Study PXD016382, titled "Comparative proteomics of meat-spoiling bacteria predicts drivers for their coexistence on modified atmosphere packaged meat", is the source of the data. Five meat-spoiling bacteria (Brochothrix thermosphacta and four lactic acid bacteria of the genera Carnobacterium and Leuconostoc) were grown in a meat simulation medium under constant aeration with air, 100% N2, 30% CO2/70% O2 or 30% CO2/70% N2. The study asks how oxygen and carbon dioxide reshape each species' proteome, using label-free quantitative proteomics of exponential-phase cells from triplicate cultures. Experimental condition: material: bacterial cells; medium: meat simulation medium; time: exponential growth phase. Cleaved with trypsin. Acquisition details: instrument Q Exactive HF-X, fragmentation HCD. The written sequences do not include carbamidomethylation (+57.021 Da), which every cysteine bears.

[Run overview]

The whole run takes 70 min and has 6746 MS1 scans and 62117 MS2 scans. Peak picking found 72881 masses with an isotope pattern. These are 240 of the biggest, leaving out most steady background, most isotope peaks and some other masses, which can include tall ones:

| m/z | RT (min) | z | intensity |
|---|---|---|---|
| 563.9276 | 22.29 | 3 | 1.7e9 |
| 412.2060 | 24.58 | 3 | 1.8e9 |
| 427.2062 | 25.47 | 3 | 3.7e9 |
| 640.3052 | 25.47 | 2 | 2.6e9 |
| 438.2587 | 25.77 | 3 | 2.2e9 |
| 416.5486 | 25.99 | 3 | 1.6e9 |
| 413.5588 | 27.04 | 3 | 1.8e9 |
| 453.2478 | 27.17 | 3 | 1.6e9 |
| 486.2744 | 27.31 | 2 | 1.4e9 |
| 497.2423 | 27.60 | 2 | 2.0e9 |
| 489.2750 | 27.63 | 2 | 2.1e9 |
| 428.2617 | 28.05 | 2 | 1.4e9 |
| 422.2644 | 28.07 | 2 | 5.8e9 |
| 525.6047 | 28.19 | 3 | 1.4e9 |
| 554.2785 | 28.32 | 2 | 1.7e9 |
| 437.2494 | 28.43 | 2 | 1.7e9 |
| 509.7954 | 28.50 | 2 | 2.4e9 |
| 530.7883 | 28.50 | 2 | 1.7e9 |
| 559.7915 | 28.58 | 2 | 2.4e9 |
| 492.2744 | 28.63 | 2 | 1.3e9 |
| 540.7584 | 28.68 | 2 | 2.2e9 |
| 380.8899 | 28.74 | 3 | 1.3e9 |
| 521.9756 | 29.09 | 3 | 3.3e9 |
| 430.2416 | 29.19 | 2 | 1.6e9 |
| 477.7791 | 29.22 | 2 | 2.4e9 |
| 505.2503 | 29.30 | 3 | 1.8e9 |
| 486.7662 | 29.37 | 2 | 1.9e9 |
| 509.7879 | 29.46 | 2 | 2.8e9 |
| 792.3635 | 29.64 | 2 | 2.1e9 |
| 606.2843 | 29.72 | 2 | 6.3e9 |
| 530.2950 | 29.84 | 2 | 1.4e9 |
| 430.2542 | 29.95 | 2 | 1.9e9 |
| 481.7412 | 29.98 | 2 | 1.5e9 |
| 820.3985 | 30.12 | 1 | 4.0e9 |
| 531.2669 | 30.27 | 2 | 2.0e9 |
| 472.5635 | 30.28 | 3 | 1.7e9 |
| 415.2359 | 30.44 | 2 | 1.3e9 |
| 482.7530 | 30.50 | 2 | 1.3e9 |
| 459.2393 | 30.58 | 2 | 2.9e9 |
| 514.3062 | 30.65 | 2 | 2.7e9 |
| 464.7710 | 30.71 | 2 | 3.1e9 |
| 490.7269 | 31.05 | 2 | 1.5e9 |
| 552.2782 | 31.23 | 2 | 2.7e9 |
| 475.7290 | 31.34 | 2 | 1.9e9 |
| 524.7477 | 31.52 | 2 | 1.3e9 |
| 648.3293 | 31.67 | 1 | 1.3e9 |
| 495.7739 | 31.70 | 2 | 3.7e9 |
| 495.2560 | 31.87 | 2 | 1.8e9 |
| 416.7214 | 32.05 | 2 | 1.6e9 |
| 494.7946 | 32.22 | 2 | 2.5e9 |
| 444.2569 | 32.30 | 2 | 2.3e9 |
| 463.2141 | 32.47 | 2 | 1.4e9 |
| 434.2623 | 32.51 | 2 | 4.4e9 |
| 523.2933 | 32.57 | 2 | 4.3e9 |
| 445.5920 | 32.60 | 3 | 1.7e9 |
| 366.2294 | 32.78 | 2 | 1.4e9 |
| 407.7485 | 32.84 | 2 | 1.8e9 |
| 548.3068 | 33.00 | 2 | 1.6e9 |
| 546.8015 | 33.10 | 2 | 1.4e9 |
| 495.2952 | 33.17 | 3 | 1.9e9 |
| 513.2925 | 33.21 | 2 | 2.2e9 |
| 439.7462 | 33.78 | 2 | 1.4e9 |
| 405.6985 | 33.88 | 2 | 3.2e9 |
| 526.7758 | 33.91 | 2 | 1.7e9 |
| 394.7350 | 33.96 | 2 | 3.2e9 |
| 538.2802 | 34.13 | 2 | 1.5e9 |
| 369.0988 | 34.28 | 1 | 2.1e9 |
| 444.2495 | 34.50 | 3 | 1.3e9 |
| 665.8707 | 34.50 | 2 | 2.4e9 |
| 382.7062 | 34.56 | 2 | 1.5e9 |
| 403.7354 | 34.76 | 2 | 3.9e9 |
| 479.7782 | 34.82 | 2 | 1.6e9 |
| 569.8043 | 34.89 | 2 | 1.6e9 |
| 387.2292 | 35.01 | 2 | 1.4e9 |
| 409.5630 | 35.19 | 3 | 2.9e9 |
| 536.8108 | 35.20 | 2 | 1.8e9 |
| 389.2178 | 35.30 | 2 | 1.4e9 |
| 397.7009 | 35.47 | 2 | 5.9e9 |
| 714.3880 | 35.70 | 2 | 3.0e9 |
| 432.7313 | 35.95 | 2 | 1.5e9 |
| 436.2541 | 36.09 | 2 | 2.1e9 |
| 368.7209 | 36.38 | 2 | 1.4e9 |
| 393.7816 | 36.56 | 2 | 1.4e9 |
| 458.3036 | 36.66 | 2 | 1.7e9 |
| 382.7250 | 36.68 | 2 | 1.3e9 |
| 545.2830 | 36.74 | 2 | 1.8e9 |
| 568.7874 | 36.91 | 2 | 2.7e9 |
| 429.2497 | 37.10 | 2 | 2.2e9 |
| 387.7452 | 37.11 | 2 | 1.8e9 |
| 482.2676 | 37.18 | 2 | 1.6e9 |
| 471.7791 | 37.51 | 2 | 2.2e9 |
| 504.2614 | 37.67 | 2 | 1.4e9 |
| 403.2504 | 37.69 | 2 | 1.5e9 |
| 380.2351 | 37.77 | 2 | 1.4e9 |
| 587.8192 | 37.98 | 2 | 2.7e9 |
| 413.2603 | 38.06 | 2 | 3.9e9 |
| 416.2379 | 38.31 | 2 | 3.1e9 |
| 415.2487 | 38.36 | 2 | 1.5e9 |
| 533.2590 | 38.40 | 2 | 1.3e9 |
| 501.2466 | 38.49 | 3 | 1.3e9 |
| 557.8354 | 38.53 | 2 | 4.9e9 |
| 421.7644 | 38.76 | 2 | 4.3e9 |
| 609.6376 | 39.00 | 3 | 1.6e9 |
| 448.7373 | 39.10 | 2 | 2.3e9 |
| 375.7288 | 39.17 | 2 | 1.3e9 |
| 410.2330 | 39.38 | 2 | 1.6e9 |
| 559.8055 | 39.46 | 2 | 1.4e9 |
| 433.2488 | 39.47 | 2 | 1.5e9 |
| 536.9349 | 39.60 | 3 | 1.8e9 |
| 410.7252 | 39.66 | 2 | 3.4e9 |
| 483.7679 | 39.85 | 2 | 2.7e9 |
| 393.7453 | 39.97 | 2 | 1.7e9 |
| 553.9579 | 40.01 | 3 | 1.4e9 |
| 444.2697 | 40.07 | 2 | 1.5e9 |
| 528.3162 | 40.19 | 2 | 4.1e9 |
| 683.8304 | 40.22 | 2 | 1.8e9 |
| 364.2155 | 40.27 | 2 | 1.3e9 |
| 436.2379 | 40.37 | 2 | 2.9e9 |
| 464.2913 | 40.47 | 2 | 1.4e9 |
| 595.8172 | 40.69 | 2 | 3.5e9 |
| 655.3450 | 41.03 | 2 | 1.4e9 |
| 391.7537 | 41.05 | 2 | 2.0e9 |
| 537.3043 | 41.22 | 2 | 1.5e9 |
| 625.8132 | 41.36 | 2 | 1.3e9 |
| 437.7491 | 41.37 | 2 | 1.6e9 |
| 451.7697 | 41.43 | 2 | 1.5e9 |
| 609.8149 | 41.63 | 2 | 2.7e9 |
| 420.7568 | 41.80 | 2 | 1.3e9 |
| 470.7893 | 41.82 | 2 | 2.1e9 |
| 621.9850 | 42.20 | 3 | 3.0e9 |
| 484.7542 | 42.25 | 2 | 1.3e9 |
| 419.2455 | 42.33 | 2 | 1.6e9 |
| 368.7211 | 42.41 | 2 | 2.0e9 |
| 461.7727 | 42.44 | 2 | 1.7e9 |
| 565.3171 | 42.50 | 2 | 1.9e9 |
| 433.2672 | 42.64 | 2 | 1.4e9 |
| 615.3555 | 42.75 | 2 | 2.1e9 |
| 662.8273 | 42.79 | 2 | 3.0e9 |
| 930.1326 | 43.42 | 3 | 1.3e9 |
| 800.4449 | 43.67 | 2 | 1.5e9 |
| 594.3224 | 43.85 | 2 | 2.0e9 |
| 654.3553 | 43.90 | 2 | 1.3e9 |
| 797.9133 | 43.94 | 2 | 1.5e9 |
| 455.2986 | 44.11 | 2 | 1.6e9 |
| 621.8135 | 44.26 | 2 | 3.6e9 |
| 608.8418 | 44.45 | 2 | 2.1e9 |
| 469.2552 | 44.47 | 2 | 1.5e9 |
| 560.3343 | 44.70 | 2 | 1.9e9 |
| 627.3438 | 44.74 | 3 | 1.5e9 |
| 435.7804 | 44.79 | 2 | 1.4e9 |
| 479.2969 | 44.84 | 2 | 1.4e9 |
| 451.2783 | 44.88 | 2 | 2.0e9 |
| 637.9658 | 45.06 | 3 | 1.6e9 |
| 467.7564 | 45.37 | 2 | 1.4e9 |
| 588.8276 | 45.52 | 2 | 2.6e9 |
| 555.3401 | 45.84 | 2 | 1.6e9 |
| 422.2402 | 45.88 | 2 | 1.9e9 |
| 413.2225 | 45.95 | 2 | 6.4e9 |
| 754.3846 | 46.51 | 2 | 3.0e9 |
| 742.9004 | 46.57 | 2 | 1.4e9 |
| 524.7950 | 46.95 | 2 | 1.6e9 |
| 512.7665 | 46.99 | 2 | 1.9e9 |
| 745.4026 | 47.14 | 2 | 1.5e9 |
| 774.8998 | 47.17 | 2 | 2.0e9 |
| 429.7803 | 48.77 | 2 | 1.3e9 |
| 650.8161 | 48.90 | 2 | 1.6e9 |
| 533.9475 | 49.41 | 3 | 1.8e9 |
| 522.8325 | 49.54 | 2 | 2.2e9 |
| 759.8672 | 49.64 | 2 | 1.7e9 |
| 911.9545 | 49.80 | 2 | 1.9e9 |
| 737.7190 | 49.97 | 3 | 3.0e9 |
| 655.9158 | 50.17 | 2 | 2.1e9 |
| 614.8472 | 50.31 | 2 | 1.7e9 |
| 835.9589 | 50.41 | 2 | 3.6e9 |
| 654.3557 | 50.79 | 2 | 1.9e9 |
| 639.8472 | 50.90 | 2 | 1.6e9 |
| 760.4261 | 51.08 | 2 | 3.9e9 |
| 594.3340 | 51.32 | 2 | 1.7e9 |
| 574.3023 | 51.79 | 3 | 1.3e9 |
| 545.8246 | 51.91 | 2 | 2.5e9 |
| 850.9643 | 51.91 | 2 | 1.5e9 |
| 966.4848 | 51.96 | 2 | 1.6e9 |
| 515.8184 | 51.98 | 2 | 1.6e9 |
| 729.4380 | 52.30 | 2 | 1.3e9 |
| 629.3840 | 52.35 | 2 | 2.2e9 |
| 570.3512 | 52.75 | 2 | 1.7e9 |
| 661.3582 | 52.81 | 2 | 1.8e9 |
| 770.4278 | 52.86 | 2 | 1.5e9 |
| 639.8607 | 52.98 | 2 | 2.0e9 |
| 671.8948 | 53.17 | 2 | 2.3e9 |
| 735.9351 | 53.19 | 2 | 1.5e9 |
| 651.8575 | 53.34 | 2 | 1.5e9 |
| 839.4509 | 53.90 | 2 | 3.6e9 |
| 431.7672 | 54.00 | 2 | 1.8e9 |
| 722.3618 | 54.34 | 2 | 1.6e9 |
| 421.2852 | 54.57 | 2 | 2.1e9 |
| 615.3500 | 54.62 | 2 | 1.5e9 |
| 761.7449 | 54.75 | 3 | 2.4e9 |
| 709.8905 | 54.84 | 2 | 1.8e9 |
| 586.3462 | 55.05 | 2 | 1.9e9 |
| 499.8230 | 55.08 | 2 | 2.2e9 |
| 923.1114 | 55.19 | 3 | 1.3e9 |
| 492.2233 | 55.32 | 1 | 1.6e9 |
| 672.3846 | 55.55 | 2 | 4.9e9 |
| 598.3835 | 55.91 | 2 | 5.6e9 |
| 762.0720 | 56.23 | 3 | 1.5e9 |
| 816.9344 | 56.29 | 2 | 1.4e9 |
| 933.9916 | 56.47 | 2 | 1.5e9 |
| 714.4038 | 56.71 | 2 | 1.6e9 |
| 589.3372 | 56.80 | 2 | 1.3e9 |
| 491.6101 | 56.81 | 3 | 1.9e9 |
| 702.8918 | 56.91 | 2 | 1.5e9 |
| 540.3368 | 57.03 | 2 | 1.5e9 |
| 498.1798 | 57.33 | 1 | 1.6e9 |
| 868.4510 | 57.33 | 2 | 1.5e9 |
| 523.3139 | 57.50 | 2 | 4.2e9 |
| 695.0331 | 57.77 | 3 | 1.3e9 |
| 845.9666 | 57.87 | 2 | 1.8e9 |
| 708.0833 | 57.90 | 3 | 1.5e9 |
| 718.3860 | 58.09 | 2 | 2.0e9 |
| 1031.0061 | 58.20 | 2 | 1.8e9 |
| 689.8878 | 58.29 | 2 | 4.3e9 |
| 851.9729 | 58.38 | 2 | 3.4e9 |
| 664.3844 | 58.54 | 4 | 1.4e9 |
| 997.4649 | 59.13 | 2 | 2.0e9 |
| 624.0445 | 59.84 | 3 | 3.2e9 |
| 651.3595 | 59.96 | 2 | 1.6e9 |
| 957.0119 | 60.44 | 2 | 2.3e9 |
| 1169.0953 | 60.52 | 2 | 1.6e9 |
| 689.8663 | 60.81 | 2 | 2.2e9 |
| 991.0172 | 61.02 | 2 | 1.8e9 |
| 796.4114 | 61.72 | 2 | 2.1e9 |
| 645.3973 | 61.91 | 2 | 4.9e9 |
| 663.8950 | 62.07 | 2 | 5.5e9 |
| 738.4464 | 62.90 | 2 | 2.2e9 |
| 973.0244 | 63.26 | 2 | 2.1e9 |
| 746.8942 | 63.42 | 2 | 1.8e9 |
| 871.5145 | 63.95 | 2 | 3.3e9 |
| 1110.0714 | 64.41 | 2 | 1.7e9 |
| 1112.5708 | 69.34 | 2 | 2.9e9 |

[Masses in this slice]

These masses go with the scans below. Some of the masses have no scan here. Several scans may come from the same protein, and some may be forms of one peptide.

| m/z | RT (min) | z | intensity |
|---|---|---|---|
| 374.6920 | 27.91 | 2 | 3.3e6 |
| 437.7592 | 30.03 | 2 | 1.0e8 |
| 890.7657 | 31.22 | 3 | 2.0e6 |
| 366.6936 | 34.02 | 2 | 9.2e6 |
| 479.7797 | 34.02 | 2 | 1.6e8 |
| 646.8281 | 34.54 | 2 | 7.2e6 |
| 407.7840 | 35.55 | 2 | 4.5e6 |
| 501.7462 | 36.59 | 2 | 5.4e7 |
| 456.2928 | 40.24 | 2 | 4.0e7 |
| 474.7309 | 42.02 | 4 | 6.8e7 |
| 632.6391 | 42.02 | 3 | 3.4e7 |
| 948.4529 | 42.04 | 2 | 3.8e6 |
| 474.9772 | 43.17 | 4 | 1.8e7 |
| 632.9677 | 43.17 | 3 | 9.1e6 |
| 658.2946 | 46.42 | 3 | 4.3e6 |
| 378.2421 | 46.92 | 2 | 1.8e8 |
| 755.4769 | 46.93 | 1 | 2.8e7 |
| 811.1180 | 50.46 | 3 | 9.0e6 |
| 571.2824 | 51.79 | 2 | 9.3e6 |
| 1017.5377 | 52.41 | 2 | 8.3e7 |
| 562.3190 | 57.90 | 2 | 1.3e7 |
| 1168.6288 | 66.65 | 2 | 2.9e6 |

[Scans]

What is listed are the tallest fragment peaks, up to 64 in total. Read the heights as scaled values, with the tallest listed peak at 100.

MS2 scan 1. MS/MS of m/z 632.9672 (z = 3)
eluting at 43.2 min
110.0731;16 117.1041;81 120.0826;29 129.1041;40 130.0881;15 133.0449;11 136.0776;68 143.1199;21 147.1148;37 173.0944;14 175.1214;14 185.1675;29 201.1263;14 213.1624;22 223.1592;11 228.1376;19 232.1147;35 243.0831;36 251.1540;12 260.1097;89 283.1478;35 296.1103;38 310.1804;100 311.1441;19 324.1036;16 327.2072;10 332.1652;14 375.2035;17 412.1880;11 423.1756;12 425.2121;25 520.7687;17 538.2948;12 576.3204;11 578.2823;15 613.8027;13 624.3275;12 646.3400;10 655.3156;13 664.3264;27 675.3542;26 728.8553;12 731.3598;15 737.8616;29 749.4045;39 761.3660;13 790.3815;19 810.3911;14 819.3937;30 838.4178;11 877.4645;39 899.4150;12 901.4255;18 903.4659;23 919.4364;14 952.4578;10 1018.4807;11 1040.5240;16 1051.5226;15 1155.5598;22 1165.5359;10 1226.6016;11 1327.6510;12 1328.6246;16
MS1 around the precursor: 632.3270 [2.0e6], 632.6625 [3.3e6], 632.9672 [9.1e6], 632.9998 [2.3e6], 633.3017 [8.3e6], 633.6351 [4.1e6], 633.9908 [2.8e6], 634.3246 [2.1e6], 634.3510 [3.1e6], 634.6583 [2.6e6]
Peak identities: y1 +K (147.1148) | y2 +Y (310.1804) | y3 +D (425.2121) | y4 +I (538.2948) | y5 +H (675.3542) | y6 +D (790.3815) | y7 +I (903.4659) | y8 +H (1040.5240) | y8 2+ (520.7687) | y9 +N(+0.98) (1155.5598) | y9 2+ (578.2823) | y10 +A (1226.6016) | y10 2+ (613.8027) | y11 +T (1327.6510) | y11 2+ (664.3264) | y12 2+ +F (737.8616) | y13 2+ +Y (819.3937) | y14 2+ +C (899.4150) | b2 +VC (260.1097) | b3 +Y (423.1756) | y1-H2O (129.1041) | y1-NH3 (130.0881) | y11-H2O 2+ (655.3156) | y12-H2O 2+ (728.8553) | y13-H2O 2+ (810.3911) | a2 (232.1147) | int(TA) (173.0944) | int(HI-CO) (223.1592) | int(HI) (251.1540) | int(YF-CO) (283.1478) | int(CY-CO) (296.1103) | int(YF) (311.1441) | int(CY) (324.1036) | immonium H (110.0731) | immonium F (120.0826) | immonium C(cam) (133.0449) | immonium Y (136.0776)
Sequences that fit:
- VCYFTAN(+0.98)HIDHIDYK, 99%
Protein: Small ribosomal subunit protein bS18 (rpsR, A0A2R8A482)

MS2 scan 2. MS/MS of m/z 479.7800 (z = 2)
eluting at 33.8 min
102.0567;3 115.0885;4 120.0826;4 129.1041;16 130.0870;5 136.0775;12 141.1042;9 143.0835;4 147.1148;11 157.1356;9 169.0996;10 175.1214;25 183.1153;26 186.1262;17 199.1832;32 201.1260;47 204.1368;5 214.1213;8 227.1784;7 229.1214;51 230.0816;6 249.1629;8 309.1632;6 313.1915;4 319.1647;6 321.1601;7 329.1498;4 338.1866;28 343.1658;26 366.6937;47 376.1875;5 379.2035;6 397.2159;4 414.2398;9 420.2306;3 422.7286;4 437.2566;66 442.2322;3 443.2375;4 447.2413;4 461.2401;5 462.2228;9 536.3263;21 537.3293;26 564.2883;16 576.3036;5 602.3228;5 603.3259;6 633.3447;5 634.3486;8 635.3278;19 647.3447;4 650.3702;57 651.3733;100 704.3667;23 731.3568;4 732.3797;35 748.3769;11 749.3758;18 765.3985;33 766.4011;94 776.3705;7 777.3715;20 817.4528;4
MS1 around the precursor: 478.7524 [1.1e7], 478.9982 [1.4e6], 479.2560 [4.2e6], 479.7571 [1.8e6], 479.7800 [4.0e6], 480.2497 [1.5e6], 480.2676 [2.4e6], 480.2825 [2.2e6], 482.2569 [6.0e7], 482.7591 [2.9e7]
Peak identities: y1 +K (147.1148) | y6 (564.2883) | y7 +A (635.3278) | y8 +P (732.3797) | y8 2+ (366.6937) | b2 +II (227.1784) | y1-H2O (129.1041) | y1-NH3 (130.0870) | y2-NH3 (201.1260) | y7-H2O 2+ (309.1632) | a2 (199.1832)
Sequences that fit:
- IIPAGTGMAK, 90%
Protein: DNA-directed RNA polymerase subunit beta' (rpoC, A0A2R7ZTM7)

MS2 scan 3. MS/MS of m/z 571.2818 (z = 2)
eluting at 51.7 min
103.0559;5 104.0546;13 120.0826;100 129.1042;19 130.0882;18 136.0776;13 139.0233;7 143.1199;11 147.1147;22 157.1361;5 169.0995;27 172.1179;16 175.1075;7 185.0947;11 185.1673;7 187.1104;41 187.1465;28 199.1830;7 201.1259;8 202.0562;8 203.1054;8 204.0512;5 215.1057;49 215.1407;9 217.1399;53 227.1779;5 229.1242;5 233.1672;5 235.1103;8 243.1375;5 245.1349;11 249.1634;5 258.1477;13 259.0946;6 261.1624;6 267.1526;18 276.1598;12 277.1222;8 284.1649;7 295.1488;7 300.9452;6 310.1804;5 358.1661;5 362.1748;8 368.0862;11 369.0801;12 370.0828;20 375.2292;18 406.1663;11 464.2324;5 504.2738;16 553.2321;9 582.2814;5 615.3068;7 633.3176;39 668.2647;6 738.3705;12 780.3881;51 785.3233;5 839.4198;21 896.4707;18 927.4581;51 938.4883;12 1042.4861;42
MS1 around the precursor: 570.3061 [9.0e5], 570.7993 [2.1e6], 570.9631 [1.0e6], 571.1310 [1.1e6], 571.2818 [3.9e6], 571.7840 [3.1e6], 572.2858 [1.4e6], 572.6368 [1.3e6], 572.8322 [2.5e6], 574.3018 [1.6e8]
Peak identities: y1 +K (147.1147) | y2 +E (276.1598) | y3 +V (375.2292) | y4 +E (504.2738) | y5 +E (633.3176) | y6 +F (780.3881) | y7 +F (927.4581) | y7 2+ (464.2324) | y8 +D (1042.4861) | b2 +VD (215.1057) | b3 +F (362.1748) | y1-H2O (129.1042) | y1-NH3 (130.0882) | y2-H2O (258.1477) | y5-H2O (615.3068) | a2 (187.1104) | int(EE) (259.0946) | int(FF-CO) (267.1526) | int(FE) (277.1222) | int(FF) (295.1488) | int(EEV) (358.1661) | int(FEE) (406.1663) | immonium F (120.0826)
Sequences that fit:
- VDFFEEVEK, 99%
Protein: 3-dehydroquinate dehydratase (aroD, A0AAW8RCQ5)

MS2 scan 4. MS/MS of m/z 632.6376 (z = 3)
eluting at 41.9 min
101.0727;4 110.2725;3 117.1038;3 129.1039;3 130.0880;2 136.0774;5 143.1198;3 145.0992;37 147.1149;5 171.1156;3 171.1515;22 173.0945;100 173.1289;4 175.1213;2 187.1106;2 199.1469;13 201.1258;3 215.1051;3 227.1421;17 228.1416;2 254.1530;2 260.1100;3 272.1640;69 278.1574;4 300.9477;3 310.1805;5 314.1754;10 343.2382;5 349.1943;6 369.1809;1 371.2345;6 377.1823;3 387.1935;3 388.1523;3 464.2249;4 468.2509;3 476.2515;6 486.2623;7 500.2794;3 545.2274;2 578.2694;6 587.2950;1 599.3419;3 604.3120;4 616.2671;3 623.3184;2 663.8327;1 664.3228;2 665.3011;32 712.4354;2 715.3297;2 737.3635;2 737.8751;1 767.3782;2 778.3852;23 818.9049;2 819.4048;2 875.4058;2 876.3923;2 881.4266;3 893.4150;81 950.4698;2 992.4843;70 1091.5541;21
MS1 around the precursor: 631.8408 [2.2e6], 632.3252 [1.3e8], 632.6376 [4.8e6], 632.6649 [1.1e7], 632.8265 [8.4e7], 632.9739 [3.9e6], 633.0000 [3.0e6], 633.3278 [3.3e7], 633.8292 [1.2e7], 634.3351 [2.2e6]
Relative to scan 1, this peptide measures about 0.99 Da lighter. The peaks in common include that scan's b2, y1 and y2. Moved by the same mass, divided by the ion's charge: scan 1's y11 2+ to 663.8327, y12 2+ to 737.3635, y13 2+ to 818.9049.
Peak identities: y1 +K (147.1149) | y2 +Y (310.1805) | y11 2+ (663.8327) | y12 2+ +F (737.3635) | y13 2+ +Y (818.9049) | b2 +VC (260.1100) | b14 2+ (875.4058) | y1-H2O (129.1039) | y1-NH3 (130.0880) | immonium Y (136.0774) | y13 2+ M+1 (819.4048)
Sequences that fit:
- VCYFTANHIDHIDYK, 90%
Protein: Small ribosomal subunit protein bS18 (rpsR, A0A2R8A482)
Likely also present: TAVVDISNDAMK, charge 2, m/z 632.33; its peaks: b2 (173.0945) | b3 (272.1640) | y2 (278.1574) | y3 (349.1943) | b4 (371.2345) | y4 (464.2249) | b5 (486.2623) | y5 (578.2694) | y6 (665.3011) | y7 (778.3852) | y8 (893.4150) | y9 (992.4843) | y10 (1091.5541)

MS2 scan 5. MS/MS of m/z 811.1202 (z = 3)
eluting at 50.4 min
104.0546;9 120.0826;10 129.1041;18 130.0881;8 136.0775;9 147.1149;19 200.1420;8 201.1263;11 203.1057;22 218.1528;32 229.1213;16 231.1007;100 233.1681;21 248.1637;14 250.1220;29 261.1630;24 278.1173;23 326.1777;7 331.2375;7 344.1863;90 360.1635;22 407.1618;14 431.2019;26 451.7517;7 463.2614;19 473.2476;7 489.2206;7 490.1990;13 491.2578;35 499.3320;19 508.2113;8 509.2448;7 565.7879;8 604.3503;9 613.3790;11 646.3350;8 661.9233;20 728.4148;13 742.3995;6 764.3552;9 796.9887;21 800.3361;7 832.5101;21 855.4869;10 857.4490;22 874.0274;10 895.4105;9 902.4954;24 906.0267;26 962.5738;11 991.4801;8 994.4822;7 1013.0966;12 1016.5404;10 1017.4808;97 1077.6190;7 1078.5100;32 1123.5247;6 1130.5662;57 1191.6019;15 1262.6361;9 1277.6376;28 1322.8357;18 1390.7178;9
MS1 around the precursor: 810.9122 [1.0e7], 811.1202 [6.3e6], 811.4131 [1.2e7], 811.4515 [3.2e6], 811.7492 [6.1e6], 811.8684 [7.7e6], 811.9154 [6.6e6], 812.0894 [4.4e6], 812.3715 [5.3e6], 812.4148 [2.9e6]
Peak identities: y1 +K (147.1149) | y2 +T (248.1637) | y13 (1322.8357) | y13 2+ (661.9233) | y16 2+ +GNV (796.9887) | y17 2+ +A (832.5101) | y18 2+ +M(+15.99) (906.0267) | y19 2+ +I (962.5738) | y20 2+ +T (1013.0966) | y21 2+ +E (1077.6190) | b2 +NY (278.1173) | b3 +E (407.1618) | b4 +T (508.2113) | y1-H2O (129.1041) | y1-NH3 (130.0881) | y4-NH3 2+ (201.1263) | y18-CH4SO 2+ (874.0274) | b4-H2O (490.1990) | a2 (250.1220) | int(ETI-H2O) (326.1777) | int(ETI) (344.1863) | immonium M (104.0546) | immonium Y (136.0775)
Sequences that fit:
- NYETIM(+15.99)AGNVPATGRPVLLGITK, 90%
Protein: DNA-directed RNA polymerase subunit beta' (rpoC, A0A2R7ZTM7)
Likely also present: DLMAISNLDQSTGEK, charge 2, m/z 811.40; its peaks: b2 (229.1213) | b3 (360.1635) | b4 (431.2019) | y7 (764.3552) | y9 (991.4801) | y10 (1078.5100) | y11 (1191.6019) | y12 (1262.6361)

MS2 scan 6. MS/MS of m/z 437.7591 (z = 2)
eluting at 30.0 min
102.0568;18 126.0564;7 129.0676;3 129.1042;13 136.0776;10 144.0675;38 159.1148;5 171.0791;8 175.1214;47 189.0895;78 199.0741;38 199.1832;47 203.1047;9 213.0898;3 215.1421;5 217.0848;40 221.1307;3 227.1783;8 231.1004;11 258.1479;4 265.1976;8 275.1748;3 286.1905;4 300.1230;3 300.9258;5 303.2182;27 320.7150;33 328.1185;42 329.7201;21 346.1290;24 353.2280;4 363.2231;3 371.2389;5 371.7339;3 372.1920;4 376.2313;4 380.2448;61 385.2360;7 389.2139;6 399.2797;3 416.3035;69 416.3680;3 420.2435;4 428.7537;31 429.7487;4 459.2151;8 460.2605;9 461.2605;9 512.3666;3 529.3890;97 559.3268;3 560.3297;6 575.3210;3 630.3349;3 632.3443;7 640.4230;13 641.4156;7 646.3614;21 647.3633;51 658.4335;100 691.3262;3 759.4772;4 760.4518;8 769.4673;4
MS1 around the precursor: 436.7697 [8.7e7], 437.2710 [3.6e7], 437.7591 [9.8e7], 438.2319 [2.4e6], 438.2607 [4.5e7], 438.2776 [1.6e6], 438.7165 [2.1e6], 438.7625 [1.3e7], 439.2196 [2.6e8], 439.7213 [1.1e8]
Peak identities: y1 +R (175.1214) | y2 +K (303.2182) | y3 +L (416.3035) | y4 +L (529.3890) | y4 2+ (265.1976) | y5 +E (658.4335) | y5 2+ (329.7201) | y6 +T (759.4772) | y6 2+ (380.2448) | b2 +DT (217.0848) | b3 +E (346.1290) | b4 +L (459.2151) | y2-NH3 (286.1905) | y3-NH3 (399.2797) | y4-NH3 (512.3666) | y5-H2O (640.4230) | y5-H2O 2+ (320.7150) | y6-H2O 2+ (371.2389) | y6-NH3 2+ (371.7339) | b2-H2O (199.0741) | b3-H2O (328.1185) | a2 (189.0895) | p-H2O 2+ (428.7537) | int(LL-CO) (199.1832) | int(TE-CO) (203.1047) | int(TE-H2O) (213.0898) | int(LL) (227.1783) | int(TE) (231.1004) | immonium E (102.0568)
Sequences that fit:
- DTELLKR, 99%
Protein: Small ribosomal subunit protein bS18 (rpsR, A0A2R8A482)

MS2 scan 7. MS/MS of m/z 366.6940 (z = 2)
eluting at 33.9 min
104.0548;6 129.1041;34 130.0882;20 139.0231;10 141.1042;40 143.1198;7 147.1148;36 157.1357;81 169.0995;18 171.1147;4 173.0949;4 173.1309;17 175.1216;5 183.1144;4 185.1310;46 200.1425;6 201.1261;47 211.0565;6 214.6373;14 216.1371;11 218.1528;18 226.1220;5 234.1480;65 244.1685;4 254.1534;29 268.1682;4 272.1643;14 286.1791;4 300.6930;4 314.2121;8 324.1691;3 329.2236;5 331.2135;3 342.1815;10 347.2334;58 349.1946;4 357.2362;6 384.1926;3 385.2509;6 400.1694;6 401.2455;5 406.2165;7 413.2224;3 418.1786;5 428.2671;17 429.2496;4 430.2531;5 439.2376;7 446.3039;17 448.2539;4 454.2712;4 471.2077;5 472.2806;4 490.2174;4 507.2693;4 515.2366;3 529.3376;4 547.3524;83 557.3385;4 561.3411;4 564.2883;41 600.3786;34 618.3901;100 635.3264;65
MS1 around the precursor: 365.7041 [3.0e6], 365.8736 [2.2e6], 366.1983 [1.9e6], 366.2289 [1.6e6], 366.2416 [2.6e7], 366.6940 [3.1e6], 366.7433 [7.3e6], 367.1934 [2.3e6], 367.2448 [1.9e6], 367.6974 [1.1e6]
Against scan 2, this peptide measures about 226.17 Da lighter. The two peak together, so the shorter may have broken off the longer in the ion source. Recurring here: scan 2's y1, y6 and y7.
Peak identities: y1 +K (147.1148) | y2 +A (218.1528) | y3 +M (349.1946) | y4 +G (406.2165) | y5 +T (507.2693) | y6 +G (564.2883) | y7 +A (635.3264) | b2 +PA (169.0995) | b3 +G (226.1220) | b5 +TG (384.1926) | b6 +M (515.2366) | y1-H2O (129.1041) | y1-NH3 (130.0882) | y2-H2O (200.1425) | y2-NH3 (201.1261) | a2 (141.1042) | immonium M (104.0548)
Sequences that fit:
- PAGTGMAK, 99%
Protein: DNA-directed RNA polymerase subunit beta' (rpoC, A0A2R7ZTM7)

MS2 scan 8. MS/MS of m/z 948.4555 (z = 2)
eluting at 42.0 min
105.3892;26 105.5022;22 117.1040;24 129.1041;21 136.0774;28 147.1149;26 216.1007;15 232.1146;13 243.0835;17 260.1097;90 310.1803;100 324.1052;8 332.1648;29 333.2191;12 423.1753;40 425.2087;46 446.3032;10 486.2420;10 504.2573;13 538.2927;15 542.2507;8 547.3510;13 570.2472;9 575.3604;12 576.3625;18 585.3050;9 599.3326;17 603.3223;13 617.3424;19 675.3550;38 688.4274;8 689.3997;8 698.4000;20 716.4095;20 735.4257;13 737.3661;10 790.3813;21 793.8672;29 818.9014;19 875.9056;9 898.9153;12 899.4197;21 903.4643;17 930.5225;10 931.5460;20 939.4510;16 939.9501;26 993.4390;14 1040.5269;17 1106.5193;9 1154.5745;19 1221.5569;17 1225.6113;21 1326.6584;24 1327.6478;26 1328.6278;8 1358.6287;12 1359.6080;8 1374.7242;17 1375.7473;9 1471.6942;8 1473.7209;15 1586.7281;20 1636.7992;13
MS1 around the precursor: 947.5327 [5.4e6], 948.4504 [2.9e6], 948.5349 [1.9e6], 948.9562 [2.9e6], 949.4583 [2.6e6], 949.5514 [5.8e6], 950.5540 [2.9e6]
The same neutral mass as scan 4, in a different charge state and at about the same time. Recurring here: scan 4's b2, y1, y2, y12 2+ and y13 2+.
Peak identities: y1 +K (147.1149) | y2 +Y (310.1803) | y3 +D (425.2087) | y4 +I (538.2927) | y5 +H (675.3550) | y6 +D (790.3813) | y7 +I (903.4643) | y8 +H (1040.5269) | y9 +N (1154.5745) | y10 +A (1225.6113) | y11 +T (1326.6584) | y12 +F (1473.7209) | y12 2+ (737.3661) | y13 +Y (1636.7992) | y13 2+ (818.9014) | y14 2+ +C (898.9153) | b2 +VC (260.1097) | b3 +Y (423.1753) | b4 +F (570.2472) | b8 (993.4390) | b9 +I (1106.5193) | b10 +D (1221.5569) | b12 +HI (1471.6942) | b13 +D (1586.7281) | b13 2+ (793.8672) | y1-H2O (129.1041) | a2 (232.1146) | a4 (542.2507) | p-H2O 2+ (939.4510) | int(CY) (324.1052) | immonium Y (136.0774) | y14 2+ M+1 (899.4197) | p-H2O 2+ M+1 (939.9501)
Sequences that fit:
- VCYFTANHIDHIDYK, 99%
Protein: Small ribosomal subunit protein bS18 (rpsR, A0A2R8A482)

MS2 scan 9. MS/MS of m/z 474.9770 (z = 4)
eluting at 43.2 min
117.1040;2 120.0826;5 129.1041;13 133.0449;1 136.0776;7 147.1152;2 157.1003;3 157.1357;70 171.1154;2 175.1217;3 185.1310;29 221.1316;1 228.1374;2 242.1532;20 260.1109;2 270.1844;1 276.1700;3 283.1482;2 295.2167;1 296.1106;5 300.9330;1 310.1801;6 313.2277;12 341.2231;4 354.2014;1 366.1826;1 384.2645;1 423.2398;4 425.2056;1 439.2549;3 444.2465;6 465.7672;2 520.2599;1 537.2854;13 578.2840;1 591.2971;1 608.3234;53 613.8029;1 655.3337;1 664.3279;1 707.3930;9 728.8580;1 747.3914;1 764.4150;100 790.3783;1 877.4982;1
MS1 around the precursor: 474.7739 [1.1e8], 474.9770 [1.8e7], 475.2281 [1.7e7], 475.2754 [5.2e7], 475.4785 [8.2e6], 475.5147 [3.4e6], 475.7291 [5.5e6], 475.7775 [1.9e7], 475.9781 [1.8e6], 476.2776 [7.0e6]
Same neutral mass as scan 1, at another charge and at about the same time. Shared peaks include that scan's b2, y1, y2, y3, y6, y9 2+, y10 2+ and y11 2+.
Peak identities: y1 +K (147.1152) | y2 +Y (310.1801) | y3 +D (425.2056) | y6 +DHI (790.3783) | y9 2+ +N(+0.98)HI (578.2840) | y10 2+ +A (613.8029) | y11 2+ +T (664.3279) | b2 +VC (260.1109) | y1-H2O (129.1041) | y12-H2O 2+ (728.8580) | immonium F (120.0826) | immonium C(cam) (133.0449) | immonium Y (136.0776)
Sequences that fit:
- VCYFTAN(+0.98)HIDHIDYK, 85%
Protein: Small ribosomal subunit protein bS18 (rpsR, A0A2R8A482)

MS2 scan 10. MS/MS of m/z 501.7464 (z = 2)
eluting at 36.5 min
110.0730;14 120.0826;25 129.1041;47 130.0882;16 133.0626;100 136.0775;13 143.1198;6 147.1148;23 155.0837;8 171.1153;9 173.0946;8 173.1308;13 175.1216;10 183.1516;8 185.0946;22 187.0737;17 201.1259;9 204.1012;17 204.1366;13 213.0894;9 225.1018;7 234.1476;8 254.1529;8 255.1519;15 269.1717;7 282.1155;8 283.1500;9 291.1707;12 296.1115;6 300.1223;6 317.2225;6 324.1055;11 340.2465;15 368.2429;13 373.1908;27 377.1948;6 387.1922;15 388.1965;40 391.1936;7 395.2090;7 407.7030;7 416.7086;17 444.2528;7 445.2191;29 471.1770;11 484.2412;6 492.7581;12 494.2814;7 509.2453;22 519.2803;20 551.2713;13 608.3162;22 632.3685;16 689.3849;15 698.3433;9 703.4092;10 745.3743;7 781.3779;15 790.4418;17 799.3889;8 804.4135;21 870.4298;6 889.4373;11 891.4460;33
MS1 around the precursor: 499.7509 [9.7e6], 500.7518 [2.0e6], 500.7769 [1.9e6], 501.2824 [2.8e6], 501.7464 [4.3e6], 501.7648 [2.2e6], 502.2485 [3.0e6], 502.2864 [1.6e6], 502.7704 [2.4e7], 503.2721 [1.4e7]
Peak identities: y1 +N (133.0626) | y2 +A (204.1012) | b4 (551.2713) | b5 +F (698.3433) | b6 +T (799.3889) | b7 +A (870.4298) | y2-NH3 (187.0737) | b6-H2O (781.3779) | b6-H2O 2+ (391.1936) | int(CYF) (471.1770) | immonium F (120.0826) | immonium Y (136.0775)
Sequences that fit:
- KVCYFTAN, 98%
Protein: Small ribosomal subunit protein bS18 (rpsR, A0A2R8A482)

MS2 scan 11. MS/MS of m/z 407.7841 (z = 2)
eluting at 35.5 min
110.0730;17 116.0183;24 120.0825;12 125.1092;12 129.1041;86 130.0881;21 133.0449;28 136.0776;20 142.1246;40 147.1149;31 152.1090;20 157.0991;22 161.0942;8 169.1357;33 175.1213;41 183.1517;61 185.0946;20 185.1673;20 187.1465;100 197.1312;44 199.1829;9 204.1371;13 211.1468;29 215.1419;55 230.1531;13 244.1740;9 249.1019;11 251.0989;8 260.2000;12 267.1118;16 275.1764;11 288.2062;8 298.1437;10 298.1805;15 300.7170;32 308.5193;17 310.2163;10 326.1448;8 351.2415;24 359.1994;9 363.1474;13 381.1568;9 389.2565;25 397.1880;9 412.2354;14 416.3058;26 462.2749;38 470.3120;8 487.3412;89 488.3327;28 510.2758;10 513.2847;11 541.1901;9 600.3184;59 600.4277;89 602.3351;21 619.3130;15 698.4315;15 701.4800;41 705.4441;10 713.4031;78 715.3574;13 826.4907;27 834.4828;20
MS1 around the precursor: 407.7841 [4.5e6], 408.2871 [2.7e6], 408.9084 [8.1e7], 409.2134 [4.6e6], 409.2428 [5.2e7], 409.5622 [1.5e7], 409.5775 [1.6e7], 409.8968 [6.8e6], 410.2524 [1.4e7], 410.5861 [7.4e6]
Peak identities: y1 +R (175.1213) | y3 +IK (416.3058) | y4 +A (487.3412) | y4 2+ (244.1740) | y5 +I (600.4277) | y5 2+ (300.7170) | y6 +T (701.4800) | y6 2+ (351.2415) | b2 +LT (215.1419) | y4-NH3 (470.3120) | b2-H2O (197.1312) | b3-H2O (310.2163) | a2 (187.1465)
Sequences that fit:
- LTIAIKR, 98%
Protein: Small ribosomal subunit protein bS18 (rpsR, A0A2R8A482)

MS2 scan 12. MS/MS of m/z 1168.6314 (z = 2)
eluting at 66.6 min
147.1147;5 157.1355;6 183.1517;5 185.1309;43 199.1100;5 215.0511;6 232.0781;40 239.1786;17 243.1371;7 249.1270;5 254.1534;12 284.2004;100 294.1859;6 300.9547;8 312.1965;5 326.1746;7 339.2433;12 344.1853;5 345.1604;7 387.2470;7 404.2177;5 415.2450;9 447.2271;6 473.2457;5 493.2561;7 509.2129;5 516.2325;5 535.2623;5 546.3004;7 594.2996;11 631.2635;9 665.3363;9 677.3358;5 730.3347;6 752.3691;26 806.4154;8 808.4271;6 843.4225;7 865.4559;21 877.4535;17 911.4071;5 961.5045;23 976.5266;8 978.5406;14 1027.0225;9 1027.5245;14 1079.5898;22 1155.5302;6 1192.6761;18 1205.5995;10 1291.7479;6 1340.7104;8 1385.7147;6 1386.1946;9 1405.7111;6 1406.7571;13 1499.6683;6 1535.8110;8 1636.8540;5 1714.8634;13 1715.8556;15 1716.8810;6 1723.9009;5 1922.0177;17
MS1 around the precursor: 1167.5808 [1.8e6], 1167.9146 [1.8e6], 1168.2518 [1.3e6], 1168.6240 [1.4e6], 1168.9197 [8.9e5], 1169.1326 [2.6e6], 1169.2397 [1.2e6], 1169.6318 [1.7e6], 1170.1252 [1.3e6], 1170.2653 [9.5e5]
Peak identities: y1 +K (147.1147) | y5 (594.2996) | y6 +A (665.3363) | y7 +S (752.3691) | y8 +L (865.4559) | y9 +L (978.5406) | y10 +T (1079.5898) | y11 +L (1192.6761) | y12 +V (1291.7479) | y14 +ED (1535.8110) | y15 +T (1636.8540) | y16 +S (1723.9009) | y18 +PT (1922.0177) | y18 2+ (961.5045) | y19 2+ +M (1027.0225) | b2 +IA (185.1309) | b3 +V (284.2004) | b4 +M (415.2450) | a2 (157.1355) | a4 (387.2470) | int(PT) (199.1100) | int(PTSTE) (516.2325) | int(PTSTED) (631.2635) | y19 2+ M+1 (1027.5245)
Sequences that fit:
- IAVMPTSTEDVLTLLSATNTMK, 90%
Protein: 3-dehydroquinate dehydratase (aroD, A0AAW8RCQ5)
Likely also present: IETFMPETFYTVSLMVDGQK, charge 2, m/z 1168.58; its peaks: b2 (243.1371) | b3 (344.1853) | y4 (447.2271) | y6 (677.3358) | y8 (877.4535) | y9 (976.5266) | y15 (1714.8634)

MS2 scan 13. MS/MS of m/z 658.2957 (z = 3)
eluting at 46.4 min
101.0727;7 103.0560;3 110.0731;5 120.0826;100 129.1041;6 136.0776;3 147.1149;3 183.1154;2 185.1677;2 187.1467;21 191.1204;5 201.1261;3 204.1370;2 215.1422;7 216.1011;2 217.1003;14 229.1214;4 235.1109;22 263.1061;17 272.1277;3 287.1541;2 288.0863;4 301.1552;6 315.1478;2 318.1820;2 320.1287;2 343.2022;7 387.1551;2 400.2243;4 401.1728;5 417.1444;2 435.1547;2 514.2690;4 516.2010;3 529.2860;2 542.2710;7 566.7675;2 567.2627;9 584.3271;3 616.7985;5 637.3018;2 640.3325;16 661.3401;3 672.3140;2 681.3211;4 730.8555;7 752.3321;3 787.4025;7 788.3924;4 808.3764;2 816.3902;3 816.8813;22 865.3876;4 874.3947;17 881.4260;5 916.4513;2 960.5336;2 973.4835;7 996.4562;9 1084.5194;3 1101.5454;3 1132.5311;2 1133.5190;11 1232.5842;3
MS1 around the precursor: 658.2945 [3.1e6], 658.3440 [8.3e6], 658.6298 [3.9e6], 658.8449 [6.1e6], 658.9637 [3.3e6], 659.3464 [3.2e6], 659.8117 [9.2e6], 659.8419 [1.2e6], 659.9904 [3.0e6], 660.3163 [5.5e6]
Peak identities: none
Sequences that fit: not identified

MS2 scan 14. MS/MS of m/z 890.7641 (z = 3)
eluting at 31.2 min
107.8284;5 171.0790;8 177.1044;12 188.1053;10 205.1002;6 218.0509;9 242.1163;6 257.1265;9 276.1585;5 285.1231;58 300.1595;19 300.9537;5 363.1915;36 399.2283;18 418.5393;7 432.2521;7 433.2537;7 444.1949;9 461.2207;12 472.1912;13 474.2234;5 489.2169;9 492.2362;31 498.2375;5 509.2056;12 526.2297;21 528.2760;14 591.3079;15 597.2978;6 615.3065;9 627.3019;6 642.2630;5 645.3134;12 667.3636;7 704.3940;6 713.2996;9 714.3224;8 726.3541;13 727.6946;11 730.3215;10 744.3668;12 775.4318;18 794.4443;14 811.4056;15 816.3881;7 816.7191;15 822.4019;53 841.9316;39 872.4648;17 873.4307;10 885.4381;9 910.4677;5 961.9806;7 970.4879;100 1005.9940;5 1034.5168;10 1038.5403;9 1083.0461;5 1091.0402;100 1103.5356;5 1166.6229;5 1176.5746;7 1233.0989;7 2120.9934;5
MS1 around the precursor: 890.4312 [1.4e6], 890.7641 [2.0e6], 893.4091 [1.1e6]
Peak identities: none
Sequences that fit: none found

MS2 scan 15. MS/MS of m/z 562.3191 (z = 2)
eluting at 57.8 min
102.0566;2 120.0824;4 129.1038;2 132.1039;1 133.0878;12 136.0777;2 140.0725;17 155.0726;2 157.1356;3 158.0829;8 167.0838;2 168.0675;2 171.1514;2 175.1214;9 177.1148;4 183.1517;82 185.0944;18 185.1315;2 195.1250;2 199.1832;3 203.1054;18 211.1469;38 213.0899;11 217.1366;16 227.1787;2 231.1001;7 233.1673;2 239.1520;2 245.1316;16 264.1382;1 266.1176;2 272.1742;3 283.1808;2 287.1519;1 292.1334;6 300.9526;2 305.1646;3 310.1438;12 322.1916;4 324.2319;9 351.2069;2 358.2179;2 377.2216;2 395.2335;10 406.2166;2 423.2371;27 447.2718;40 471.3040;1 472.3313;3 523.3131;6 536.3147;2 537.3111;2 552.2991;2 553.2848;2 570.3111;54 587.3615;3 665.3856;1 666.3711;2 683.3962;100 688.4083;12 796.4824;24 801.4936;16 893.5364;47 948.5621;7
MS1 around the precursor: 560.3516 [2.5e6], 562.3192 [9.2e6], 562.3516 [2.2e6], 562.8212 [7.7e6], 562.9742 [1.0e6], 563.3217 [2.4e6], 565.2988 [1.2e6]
Peak identities: y1 +R (175.1214) | y2 +F (322.1916) | y3 +T (423.2371) | y4 +F (570.3111) | y5 +L (683.3962) | y6 +I (796.4824) | y7 +P (893.5364) | y7 2+ (447.2718) | b2 +ET (231.1001) | y2-NH3 (305.1646) | y3-NH3 (406.2166) | y4-H2O (552.2991) | y4-NH3 (553.2848) | y5-H2O (665.3856) | y5-NH3 (666.3711) | b2-H2O (213.0899) | b3-H2O (310.1438) | b5-H2O (536.3147) | a1 (102.0566) | a2 (203.1054) | int(PI-CO) (183.1517) | int(IL-CO) (199.1832) | int(PI) (211.1469) | int(IL) (227.1787) | int(PIL) (324.2319) | int(PILF) (471.3040) | immonium F (120.0824)
Sequences that fit:
- ETPILFTFR, 99%
Protein: 3-dehydroquinate dehydratase (aroD, A0AAW8RCQ5)

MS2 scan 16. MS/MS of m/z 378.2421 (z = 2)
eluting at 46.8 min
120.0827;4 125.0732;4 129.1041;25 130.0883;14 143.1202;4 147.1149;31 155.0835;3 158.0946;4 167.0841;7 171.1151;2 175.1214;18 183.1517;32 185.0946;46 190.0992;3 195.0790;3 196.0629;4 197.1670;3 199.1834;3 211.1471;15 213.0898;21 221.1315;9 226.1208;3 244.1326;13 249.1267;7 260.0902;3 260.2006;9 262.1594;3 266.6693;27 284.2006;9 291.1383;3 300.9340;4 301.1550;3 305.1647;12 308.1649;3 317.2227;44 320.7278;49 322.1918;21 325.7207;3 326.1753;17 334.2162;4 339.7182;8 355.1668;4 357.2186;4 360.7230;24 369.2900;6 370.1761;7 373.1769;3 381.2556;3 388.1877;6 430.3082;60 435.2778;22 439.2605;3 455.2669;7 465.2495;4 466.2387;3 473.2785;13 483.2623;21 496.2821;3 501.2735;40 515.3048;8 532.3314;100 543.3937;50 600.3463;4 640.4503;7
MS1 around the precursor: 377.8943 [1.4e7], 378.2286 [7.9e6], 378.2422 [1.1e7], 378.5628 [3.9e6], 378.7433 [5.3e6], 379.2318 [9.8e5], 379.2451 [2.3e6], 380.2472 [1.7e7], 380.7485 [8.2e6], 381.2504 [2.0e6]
Peak identities: y1 +K (147.1149) | y2 +L (260.2006) | y3 +G (317.2227) | y4 +L (430.3082) | y5 +L (543.3937) | y6 +P (640.4503) | y6 2+ (320.7278) | b2 +DP (213.0898) | b3 +L (326.1753) | b4 +L (439.2605) | b5 +G (496.2821) | y1-H2O (129.1041) | y1-NH3 (130.0883) | b2-H2O (195.0790) | b3-H2O (308.1649) | a2 (185.0946) | int(LLG) (284.2006) | int(PLLG) (381.2556)
Sequences that fit:
- DPLLGLK, 99%
Protein: DNA-directed RNA polymerase subunit beta' (rpoC, A0A2R7ZTM7)
Likely also present: KDGSIVPIFR, charge 3, m/z 377.89; its peaks: y1 (175.1214) | b2 (244.1326) | b3 (301.1550) | y2 (322.1918) | b4 (388.1877) | y3 (435.2778) | b5 (501.2735) | y4 (532.3314) | b6 (600.3463)

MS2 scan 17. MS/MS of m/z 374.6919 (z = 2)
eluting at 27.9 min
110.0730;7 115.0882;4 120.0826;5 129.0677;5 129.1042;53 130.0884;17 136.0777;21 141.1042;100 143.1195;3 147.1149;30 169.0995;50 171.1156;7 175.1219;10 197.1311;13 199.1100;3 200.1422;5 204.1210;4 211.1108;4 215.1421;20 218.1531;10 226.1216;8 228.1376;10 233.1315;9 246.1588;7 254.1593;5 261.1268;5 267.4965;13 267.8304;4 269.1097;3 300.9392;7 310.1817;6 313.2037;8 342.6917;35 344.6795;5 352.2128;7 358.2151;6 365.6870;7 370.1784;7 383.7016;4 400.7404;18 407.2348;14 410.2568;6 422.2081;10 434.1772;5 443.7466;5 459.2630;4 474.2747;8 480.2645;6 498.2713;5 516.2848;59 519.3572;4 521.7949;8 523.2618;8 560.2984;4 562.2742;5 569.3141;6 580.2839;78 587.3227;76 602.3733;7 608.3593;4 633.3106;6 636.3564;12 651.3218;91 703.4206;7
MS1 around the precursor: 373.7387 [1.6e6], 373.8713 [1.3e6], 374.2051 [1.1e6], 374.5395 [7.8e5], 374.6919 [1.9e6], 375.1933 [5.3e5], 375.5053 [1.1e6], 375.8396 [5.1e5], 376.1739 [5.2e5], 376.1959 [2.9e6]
Relative to scan 7, the neutral mass is about 16.00 Da heavier. The peaks in common include that scan's b2, b3, y1 and y2. Shifted by that mass: that scan's y4 to 422.2081, y5 to 523.2618, y6 to 580.2839, y7 to 651.3218.
Peak identities: y1 +K (147.1149) | y2 +A (218.1531) | y4 +GM(+15.99) (422.2081) | y5 +T (523.2618) | y6 +G (580.2839) | y7 +A (651.3218) | b2 +PA (169.0995) | b3 +G (226.1216) | y1-H2O (129.1042) | y1-NH3 (130.0884) | y2-H2O (200.1422) | y4-CH4SO (358.2151) | y5-CH4SO (459.2630) | y6-CH4SO (516.2848) | y6-H2O (562.2742) | y7-CH4SO (587.3227) | y7-H2O (633.3106) | a2 (141.1042) | p-CH4SO 2+ (342.6917) | p-H2O 2+ (365.6870) | int(AG) (129.0677)
Sequences that fit:
- PAGTGM(+15.99)AK, 99%
Protein: DNA-directed RNA polymerase subunit beta' (rpoC, A0A2R7ZTM7)

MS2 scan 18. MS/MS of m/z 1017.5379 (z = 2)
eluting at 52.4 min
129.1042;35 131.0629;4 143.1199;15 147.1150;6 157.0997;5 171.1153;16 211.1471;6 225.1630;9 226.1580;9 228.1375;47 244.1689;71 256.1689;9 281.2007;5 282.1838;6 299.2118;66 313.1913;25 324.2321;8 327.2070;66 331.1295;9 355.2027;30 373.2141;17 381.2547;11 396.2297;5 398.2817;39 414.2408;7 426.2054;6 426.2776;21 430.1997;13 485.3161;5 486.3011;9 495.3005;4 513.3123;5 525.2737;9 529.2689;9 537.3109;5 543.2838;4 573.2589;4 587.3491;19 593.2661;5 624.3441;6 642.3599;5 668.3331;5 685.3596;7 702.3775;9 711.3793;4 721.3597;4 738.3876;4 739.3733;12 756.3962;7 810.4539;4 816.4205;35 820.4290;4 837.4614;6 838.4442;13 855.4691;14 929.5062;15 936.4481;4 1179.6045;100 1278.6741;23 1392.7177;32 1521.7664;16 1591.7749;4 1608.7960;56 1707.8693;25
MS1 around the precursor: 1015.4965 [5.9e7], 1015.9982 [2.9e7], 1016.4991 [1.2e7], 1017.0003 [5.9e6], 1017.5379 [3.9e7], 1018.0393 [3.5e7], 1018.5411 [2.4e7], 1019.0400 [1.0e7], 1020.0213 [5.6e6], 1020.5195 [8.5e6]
Peak identities: y1 +K (147.1150) | y2 +P (244.1689) | y3 +E (373.2141) | y4 +I (486.3011) | y5 +T (587.3491) | y6 +D (702.3775) | y7 +N (816.4205) | y8 +I (929.5062) | y10 +YS (1179.6045) | y11 +V (1278.6741) | y12 +N (1392.7177) | y13 +E (1521.7664) | y14 +S (1608.7960) | y15 +V (1707.8693) | b2 +GI (171.1153) | b3 +G (228.1375) | b4 +V (327.2070) | b5 +V (426.2776) | b6 +S (513.3123) | b7 +E (642.3599) | b8 +N (756.3962) | b9 +V (855.4691) | y1-H2O (129.1042) | y2-H2O (226.1580) | y3-H2O (355.2027) | y14-NH3 (1591.7749) | b6-H2O (495.3005) | b7-H2O (624.3441) | b8-H2O (738.3876) | b8-NH3 (739.3733) | b9-H2O (837.4614) | b9-NH3 (838.4442) | a2 (143.1199) | a4 (299.2118) | a5 (398.2817) | a6 (485.3161) | int(GV) (157.0997) | int(GVV) (256.1689) | int(SEN) (331.1295) | int(VSEN) (430.1997)
Sequences that fit:
- GIGVVSENVYSINDTIEPK, 99%
Protein: DNA-directed RNA polymerase subunit beta' (rpoC, A0A2R7ZTM7)

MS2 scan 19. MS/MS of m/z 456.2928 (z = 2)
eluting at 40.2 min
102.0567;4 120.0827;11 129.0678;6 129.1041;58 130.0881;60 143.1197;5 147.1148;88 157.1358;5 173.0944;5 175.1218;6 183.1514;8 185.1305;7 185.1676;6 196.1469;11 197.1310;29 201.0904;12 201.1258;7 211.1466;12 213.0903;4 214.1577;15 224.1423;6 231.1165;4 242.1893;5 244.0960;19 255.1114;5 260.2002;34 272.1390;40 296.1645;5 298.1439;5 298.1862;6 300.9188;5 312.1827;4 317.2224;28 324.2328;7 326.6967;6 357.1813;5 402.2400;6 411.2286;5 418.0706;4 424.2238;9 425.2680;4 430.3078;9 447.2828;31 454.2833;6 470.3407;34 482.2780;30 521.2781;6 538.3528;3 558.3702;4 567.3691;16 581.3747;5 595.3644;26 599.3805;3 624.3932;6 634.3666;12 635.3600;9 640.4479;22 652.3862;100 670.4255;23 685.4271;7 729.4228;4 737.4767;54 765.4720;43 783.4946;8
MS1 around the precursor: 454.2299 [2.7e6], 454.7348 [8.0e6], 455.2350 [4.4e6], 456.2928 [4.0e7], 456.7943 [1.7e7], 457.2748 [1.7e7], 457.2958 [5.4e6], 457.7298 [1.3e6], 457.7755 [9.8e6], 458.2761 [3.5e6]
Compared with scan 16, this peptide measures about 156.10 Da heavier. The peaks in common include that scan's y1, y2, y3, y4 and y6. Shifted by that mass: scan 16's b3 to 482.2780 (b4 here), b4 to 595.3644 (b5 here), b5 to 652.3862 (b6 here).
Peak identities: y1 +K (147.1148) | y2 +L (260.2002) | y3 +G (317.2224) | y4 +L (430.3078) | y6 +PL (640.4479) | b2 +RD (272.1390) | b4 +PL (482.2780) | b5 +L (595.3644) | b5 2+ (298.1862) | b6 +G (652.3862) | b6 2+ (326.6967) | b7 +L (765.4720) | y1-H2O (129.1041) | y1-NH3 (130.0881) | y2-H2O (242.1893) | b2-NH3 (255.1114) | b6-NH3 (635.3600) | a4 (454.2833) | a5 (567.3691) | a6 (624.3932) | a7 (737.4767) | int(PL-CO) (183.1514) | int(PL) (211.1466) | int(DP) (213.0903) | int(PLL) (324.2328)
Sequences that fit:
- RDPLLGLK, 99%
Protein: DNA-directed RNA polymerase subunit beta' (rpoC, A0A2R7ZTM7)

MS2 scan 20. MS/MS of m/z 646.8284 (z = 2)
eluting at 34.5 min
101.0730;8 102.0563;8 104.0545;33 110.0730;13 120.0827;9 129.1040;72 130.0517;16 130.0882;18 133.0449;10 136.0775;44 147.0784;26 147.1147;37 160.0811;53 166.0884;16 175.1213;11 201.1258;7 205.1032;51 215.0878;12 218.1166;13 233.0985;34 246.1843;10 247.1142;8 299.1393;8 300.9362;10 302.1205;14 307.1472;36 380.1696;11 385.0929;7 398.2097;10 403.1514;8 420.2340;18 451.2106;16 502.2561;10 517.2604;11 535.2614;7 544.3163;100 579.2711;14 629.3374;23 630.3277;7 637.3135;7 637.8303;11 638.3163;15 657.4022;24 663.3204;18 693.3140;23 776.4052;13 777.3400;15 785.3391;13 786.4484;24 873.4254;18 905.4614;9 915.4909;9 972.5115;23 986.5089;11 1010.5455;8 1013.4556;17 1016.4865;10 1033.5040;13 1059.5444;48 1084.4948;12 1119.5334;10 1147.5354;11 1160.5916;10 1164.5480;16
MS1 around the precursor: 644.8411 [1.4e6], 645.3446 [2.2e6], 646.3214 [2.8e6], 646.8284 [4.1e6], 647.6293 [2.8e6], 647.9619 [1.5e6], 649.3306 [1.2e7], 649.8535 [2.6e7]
Peak identities: y1 +K (147.1147) | y2 +C (307.1472) | y3 +I (420.2340) | y4 +D (535.2614) | y6 +GA (663.3204) | y7 +L (776.4052) | y9 +QE (1033.5040) | y9 2+ (517.2604) | y10 +M (1164.5480) | b8 (873.4254) | b9 +I (986.5089) | y1-H2O (129.1040) | y1-NH3 (130.0882) | y9-NH3 (1016.4865) | y10-NH3 (1147.5354) | p-H2O 2+ (637.8303) | p-NH3 2+ (638.3163) | immonium Q (101.0730) | immonium E (102.0563) | immonium M (104.0545) | immonium C(cam) (133.0449)
Sequences that fit:
- KMQELGADICK, 99%
Protein: 3-dehydroquinate dehydratase (aroD, A0AAW8RCQ5)

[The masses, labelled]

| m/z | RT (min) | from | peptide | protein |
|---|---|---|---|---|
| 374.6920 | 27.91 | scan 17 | PAGTGM(+15.99)AK | rpoC |
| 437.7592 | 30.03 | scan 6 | DTELLKR | rpsR |
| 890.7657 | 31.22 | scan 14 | unknown | - |
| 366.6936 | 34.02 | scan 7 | PAGTGMAK | rpoC |
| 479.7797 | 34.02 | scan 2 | IIPAGTGMAK | rpoC |
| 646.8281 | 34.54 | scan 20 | KMQELGADICK | aroD |
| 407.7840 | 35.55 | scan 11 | LTIAIKR | rpsR |
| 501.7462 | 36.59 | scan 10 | KVCYFTAN | rpsR |
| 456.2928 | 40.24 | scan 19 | RDPLLGLK | rpoC |
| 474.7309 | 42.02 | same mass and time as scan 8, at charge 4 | VCYFTANHIDHIDYK | rpsR |
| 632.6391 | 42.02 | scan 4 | VCYFTANHIDHIDYK | rpsR |
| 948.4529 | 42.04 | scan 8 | VCYFTANHIDHIDYK | rpsR |
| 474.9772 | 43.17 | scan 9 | VCYFTAN(+0.98)HIDHIDYK | rpsR |
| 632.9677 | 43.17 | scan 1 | VCYFTAN(+0.98)HIDHIDYK | rpsR |
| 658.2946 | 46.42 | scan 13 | unknown | - |
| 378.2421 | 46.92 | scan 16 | DPLLGLK | rpoC |
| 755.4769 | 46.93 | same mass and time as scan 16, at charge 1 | DPLLGLK | rpoC |
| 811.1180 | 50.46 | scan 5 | NYETIM(+15.99)AGNVPATGRPVLLGITK | rpoC |
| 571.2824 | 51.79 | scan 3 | VDFFEEVEK | aroD |
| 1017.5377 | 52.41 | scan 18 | GIGVVSENVYSINDTIEPK | rpoC |
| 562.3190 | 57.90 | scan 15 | ETPILFTFR | aroD |
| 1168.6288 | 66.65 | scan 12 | IAVMPTSTEDVLTLLSATNTMK | aroD |

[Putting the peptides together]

- Scans 1, 4, 6, 8, 9, 10 and 11: 4 peptides of Small ribosomal subunit protein bS18 (rpsR, A0A2R8A482). These scans cover residues 13-35 and 59-65 of its 78 residues.
- Scans 2, 5, 7, 16, 17, 18 and 19: 6 peptides of DNA-directed RNA polymerase subunit beta' (rpoC, A0A2R7ZTM7). These scans cover residues 1104-1126, 1156-1163, 1171-1180 and 1188-1206 of its 1209 residues.
- Scans 3, 12, 15 and 20: 4 peptides of 3-dehydroquinate dehydratase (aroD, A0AAW8RCQ5). These scans cover residues 49-57, 74-82 and 160-192 of its 253 residues.